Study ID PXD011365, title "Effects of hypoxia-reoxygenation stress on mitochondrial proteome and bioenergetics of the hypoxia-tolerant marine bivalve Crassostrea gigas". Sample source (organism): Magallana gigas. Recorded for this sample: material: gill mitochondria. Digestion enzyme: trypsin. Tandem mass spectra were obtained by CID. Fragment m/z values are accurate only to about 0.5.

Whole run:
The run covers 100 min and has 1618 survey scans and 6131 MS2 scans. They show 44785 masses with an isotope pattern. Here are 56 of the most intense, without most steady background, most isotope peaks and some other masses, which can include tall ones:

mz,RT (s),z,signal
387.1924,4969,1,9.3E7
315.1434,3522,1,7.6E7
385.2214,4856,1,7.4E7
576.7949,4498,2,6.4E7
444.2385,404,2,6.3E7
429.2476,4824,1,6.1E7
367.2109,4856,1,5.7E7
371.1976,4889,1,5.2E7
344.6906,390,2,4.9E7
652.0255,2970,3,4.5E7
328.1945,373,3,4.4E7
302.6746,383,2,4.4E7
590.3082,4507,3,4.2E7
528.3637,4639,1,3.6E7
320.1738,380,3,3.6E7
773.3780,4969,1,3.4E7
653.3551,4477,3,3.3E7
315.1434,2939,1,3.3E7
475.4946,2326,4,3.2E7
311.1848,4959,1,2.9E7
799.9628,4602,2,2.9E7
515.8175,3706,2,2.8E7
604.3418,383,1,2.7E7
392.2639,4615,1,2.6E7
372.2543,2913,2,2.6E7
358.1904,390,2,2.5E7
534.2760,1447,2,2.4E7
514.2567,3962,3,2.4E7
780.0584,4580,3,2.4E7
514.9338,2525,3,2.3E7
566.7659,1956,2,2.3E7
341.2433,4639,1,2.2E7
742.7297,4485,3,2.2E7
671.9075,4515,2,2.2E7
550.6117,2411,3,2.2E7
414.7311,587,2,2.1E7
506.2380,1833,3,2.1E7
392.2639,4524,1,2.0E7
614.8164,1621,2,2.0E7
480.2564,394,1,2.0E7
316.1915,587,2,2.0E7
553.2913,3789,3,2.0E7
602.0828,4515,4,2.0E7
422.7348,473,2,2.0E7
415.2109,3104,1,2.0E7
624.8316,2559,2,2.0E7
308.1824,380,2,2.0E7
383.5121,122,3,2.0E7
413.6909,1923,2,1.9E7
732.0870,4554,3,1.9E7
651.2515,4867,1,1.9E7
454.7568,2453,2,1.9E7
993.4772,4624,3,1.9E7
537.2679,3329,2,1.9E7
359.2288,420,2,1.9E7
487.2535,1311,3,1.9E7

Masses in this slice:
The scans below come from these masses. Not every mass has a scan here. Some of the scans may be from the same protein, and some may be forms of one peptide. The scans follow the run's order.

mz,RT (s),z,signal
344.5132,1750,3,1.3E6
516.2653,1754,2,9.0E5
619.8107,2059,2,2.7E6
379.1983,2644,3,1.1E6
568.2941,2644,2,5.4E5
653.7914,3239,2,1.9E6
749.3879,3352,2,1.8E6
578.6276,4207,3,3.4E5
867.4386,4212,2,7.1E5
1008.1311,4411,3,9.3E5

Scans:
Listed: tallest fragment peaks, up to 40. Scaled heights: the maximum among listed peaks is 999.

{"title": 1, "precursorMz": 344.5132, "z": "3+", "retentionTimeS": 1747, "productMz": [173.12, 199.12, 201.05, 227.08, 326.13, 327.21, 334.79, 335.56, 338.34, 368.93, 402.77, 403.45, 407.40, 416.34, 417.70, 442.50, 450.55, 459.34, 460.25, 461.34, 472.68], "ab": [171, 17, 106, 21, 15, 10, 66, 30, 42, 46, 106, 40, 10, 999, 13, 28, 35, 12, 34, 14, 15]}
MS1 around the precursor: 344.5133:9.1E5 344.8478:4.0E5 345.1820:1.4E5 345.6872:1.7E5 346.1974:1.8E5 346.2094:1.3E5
Peaks accounted for:
y(6)++ 334.79
y(7)++ +Y 416.34
b(2) +SL 201.05
a(2) 173.12
Shortlist:
1) SLYGLGEHR [probable]

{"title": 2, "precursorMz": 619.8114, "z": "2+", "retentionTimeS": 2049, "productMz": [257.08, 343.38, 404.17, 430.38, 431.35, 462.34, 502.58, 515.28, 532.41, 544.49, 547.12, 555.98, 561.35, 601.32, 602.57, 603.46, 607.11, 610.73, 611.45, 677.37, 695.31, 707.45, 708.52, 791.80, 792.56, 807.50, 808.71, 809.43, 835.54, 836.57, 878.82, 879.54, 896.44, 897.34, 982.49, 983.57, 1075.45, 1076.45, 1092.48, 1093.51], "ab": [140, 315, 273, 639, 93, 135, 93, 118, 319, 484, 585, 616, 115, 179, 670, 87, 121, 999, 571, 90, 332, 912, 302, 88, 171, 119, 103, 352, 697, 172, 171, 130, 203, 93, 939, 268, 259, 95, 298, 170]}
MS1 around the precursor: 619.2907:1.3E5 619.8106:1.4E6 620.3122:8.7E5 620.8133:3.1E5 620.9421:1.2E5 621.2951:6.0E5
Peaks accounted for:
y(3) +PVK 343.38
y(4) +S 430.38
y(5) +N 544.49
y(6) +Y 707.45
y(7) +Q 835.54
y(8) +F 982.49
y(9)++ +Q 555.98
b(3) +GAQ 257.08
b(4) +F 404.17
b(5) +Q 532.41
b(6) +Y 695.31
b(7) +N 809.43
b(8) +S 896.44
b(10) +PV 1092.48
b(5)-NH3 515.28
b(6)-H2O 677.37
b(8)-NH3 879.54
b(10)-NH3 1075.45
prec-H2O++ 610.73
y(4) 13C 431.35
y(6) 13C 708.52
y(7) 13C 836.57
b(8) 13C 897.34
y(8) 13C 983.57
b(10)-NH3 13C 1076.45
b(10) 13C 1093.51
Shortlist:
1) GAQFQYNSPVK [secure]

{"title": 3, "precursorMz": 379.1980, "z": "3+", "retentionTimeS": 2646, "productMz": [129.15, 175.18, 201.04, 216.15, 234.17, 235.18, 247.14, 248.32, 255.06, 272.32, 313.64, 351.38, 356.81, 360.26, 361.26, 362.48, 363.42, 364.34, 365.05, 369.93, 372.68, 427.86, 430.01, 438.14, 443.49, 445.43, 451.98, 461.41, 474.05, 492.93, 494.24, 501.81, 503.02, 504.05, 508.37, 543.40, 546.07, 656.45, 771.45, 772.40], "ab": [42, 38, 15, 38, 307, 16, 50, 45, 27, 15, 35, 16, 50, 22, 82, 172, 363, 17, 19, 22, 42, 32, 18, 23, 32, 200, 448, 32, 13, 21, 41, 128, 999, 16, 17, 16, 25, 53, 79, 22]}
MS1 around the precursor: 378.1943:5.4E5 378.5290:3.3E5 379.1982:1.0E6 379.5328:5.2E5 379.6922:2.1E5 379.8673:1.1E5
Peaks accounted for:
y(2) +SK 234.17
y(3)++ +D 175.18
y(7)++ 445.43
y(8)++ +D 503.02
b(2) +MD 247.14
b(3) +I 360.26
b(4) +W 546.07
b(7)++ +IKD 451.98
y(1)-H2O 129.15
y(2)-H2O 216.15
Shortlist:
1) MDIWIKDSK [secure]

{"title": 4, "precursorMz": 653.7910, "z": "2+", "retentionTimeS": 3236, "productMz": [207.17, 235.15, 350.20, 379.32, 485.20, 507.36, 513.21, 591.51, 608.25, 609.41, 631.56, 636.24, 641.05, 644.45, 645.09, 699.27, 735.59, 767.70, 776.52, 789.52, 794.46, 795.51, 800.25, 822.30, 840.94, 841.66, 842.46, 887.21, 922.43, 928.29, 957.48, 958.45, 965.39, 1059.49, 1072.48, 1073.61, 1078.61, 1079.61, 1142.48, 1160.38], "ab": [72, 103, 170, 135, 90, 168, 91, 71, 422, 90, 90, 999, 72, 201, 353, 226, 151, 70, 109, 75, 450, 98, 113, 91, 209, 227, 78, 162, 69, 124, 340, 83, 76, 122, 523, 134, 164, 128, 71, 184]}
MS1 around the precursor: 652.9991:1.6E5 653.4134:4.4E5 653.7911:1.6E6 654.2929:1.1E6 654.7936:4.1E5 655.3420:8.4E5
Peaks accounted for:
y(3) +MTK 379.32
y(4) +Q 507.36
y(5) +T 608.25
y(6) +W 794.46
y(7) +Y 957.48
y(8) +D 1072.48
b(2) +AY 235.15
b(3) +D 350.20
b(4) +Y 513.21
b(5) +W 699.27
b(6) +T 800.25
b(7) +Q 928.29
b(8) +M 1059.49
b(9) +T 1160.38
b(9)-H2O 1142.48
a(2) 207.17
a(4) 485.20
prec-H2O++ 645.09
y(5) 13C 609.41
y(6) 13C 795.51
y(7) 13C 958.45
y(8) 13C 1073.61
Shortlist:
1) AYDYWTQMTK [secure]

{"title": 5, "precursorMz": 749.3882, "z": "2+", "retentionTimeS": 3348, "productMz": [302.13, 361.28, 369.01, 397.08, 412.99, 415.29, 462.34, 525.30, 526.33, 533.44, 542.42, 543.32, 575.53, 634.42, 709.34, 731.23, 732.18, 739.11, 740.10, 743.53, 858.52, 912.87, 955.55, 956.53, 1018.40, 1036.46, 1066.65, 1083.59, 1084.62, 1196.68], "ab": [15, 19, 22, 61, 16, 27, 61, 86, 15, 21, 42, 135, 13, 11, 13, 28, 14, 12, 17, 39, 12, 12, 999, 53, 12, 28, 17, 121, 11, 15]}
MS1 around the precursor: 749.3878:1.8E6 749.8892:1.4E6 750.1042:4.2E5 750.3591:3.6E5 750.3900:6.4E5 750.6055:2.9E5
Peaks accounted for:
y(2) +WR 361.28
y(3) +T 462.34
y(6) +PAL 743.53
y(8) +PD 955.55
y(9) +Q 1083.59
y(9)++ 542.42
b(4) 415.29
b(5) +Q 543.32
b(10) 1036.46
y(9)-H2O++ 533.44
b(5)-H2O 525.30
y(8) 13C 956.53
y(9) 13C 1084.62
Shortlist:
1) ETALQPDPALTWR [secure]

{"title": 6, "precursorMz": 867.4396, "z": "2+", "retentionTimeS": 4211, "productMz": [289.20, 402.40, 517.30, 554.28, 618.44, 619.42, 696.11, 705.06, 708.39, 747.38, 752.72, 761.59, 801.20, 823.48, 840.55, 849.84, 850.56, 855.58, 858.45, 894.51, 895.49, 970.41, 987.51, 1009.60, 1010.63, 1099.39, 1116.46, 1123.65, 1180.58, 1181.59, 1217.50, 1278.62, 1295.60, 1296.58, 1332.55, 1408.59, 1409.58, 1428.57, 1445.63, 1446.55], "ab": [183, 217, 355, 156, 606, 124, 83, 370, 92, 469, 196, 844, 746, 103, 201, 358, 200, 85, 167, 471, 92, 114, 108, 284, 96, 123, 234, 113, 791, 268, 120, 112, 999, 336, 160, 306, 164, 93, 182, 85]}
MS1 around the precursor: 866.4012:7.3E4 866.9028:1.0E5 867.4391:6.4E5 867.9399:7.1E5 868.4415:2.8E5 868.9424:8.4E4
Peaks accounted for:
y(2) +NR 289.20
y(3) +I 402.40
y(4) +D 517.30
y(5) +T 618.44
y(6) +E 747.38
y(7) +F 894.51
y(8) +D 1009.60
y(9) +N 1123.65
y(10) +G 1180.58
y(11) +D 1295.60
y(12) +L 1408.59
y(12)++ 705.06
y(13)++ +L 761.59
b(5) 554.28
b(8) +GND 840.55
b(9) +F 987.51
b(10) +E 1116.46
b(11) +T 1217.50
b(12) +D 1332.55
b(13) +I 1445.63
y(11)-NH3 1278.62
b(7)-NH3 708.39
b(8)-NH3 823.48
b(9)-NH3 970.41
prec-H2O++ 858.45
y(5) 13C 619.42
y(7) 13C 895.49
y(8) 13C 1010.63
y(10) 13C 1181.59
y(11) 13C 1296.58
y(12) 13C 1409.58
b(13) 13C 1446.55
Shortlist:
1) VLLLDGNDFETDINR [secure]

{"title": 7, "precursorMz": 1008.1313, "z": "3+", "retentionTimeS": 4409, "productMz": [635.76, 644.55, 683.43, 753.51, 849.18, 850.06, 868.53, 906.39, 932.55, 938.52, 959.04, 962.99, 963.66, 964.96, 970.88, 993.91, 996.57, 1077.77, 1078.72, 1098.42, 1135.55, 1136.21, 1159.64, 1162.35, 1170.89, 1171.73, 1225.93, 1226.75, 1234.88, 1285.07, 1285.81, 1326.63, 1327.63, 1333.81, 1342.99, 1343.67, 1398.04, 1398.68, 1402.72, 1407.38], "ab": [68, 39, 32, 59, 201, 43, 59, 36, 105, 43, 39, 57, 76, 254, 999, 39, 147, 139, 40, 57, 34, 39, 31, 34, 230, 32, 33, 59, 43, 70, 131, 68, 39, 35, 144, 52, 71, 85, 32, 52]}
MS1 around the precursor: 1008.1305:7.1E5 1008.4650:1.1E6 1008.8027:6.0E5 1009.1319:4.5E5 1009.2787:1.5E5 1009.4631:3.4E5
Peaks accounted for:
y(7) 753.51
y(9) +KD 996.57
y(10) +Y 1159.64
y(11)++ +Q 644.55
y(12) +D 1402.72
y(14)++ +YM 849.18
y(15)++ +D 906.39
y(16)++ +I 962.99
y(18)++ +ND 1077.77
y(19)++ +W 1170.89
y(20)++ +Q 1234.88
y(21)++ +T 1285.07
y(22)++ +D 1342.99
y(24)+++ +PQ 970.88
b(6) 683.43
b(9) +WND 1098.42
b(11) +ID 1326.63
b(15)++ 932.55
b(18)++ +YKD 1135.55
b(11) 13C 1327.63
Shortlist:
1) IPQDTQWNDIDYMDQYKDFTIGTSK [secure]

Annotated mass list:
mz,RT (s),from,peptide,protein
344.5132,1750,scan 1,SLYGLGEHR,P-type domain-containing protein (A0A8W8P450)
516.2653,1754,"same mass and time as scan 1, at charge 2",SLYGLGEHR,P-type domain-containing protein (A0A8W8P450)
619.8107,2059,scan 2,GAQFQYNSPVK,P-type domain-containing protein (A0A8W8P450)
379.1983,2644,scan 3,MDIWIKDSK,P-type domain-containing protein (A0A8W8P450)
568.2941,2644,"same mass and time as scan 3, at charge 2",MDIWIKDSK,P-type domain-containing protein (A0A8W8P450)
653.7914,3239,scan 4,AYDYWTQMTK,P-type domain-containing protein (A0A8W8P450)
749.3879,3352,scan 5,ETALQPDPALTWR,P-type domain-containing protein (A0A8W8P450)
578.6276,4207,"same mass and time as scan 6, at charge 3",VLLLDGNDFETDINR,FERM domain-containing protein (A0A8W8MXX5)
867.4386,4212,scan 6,VLLLDGNDFETDINR,FERM domain-containing protein (A0A8W8MXX5)
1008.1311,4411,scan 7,IPQDTQWNDIDYMDQYKDFTIGTSK,a variant or close relative of P-type domain-containing protein (A0A8W8P450)

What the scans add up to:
- Scans 1, 2, 3, 4, 5 and 7: 6 peptides of P-type domain-containing protein (A0A8W8P450, Magallana gigas) or of its close relatives.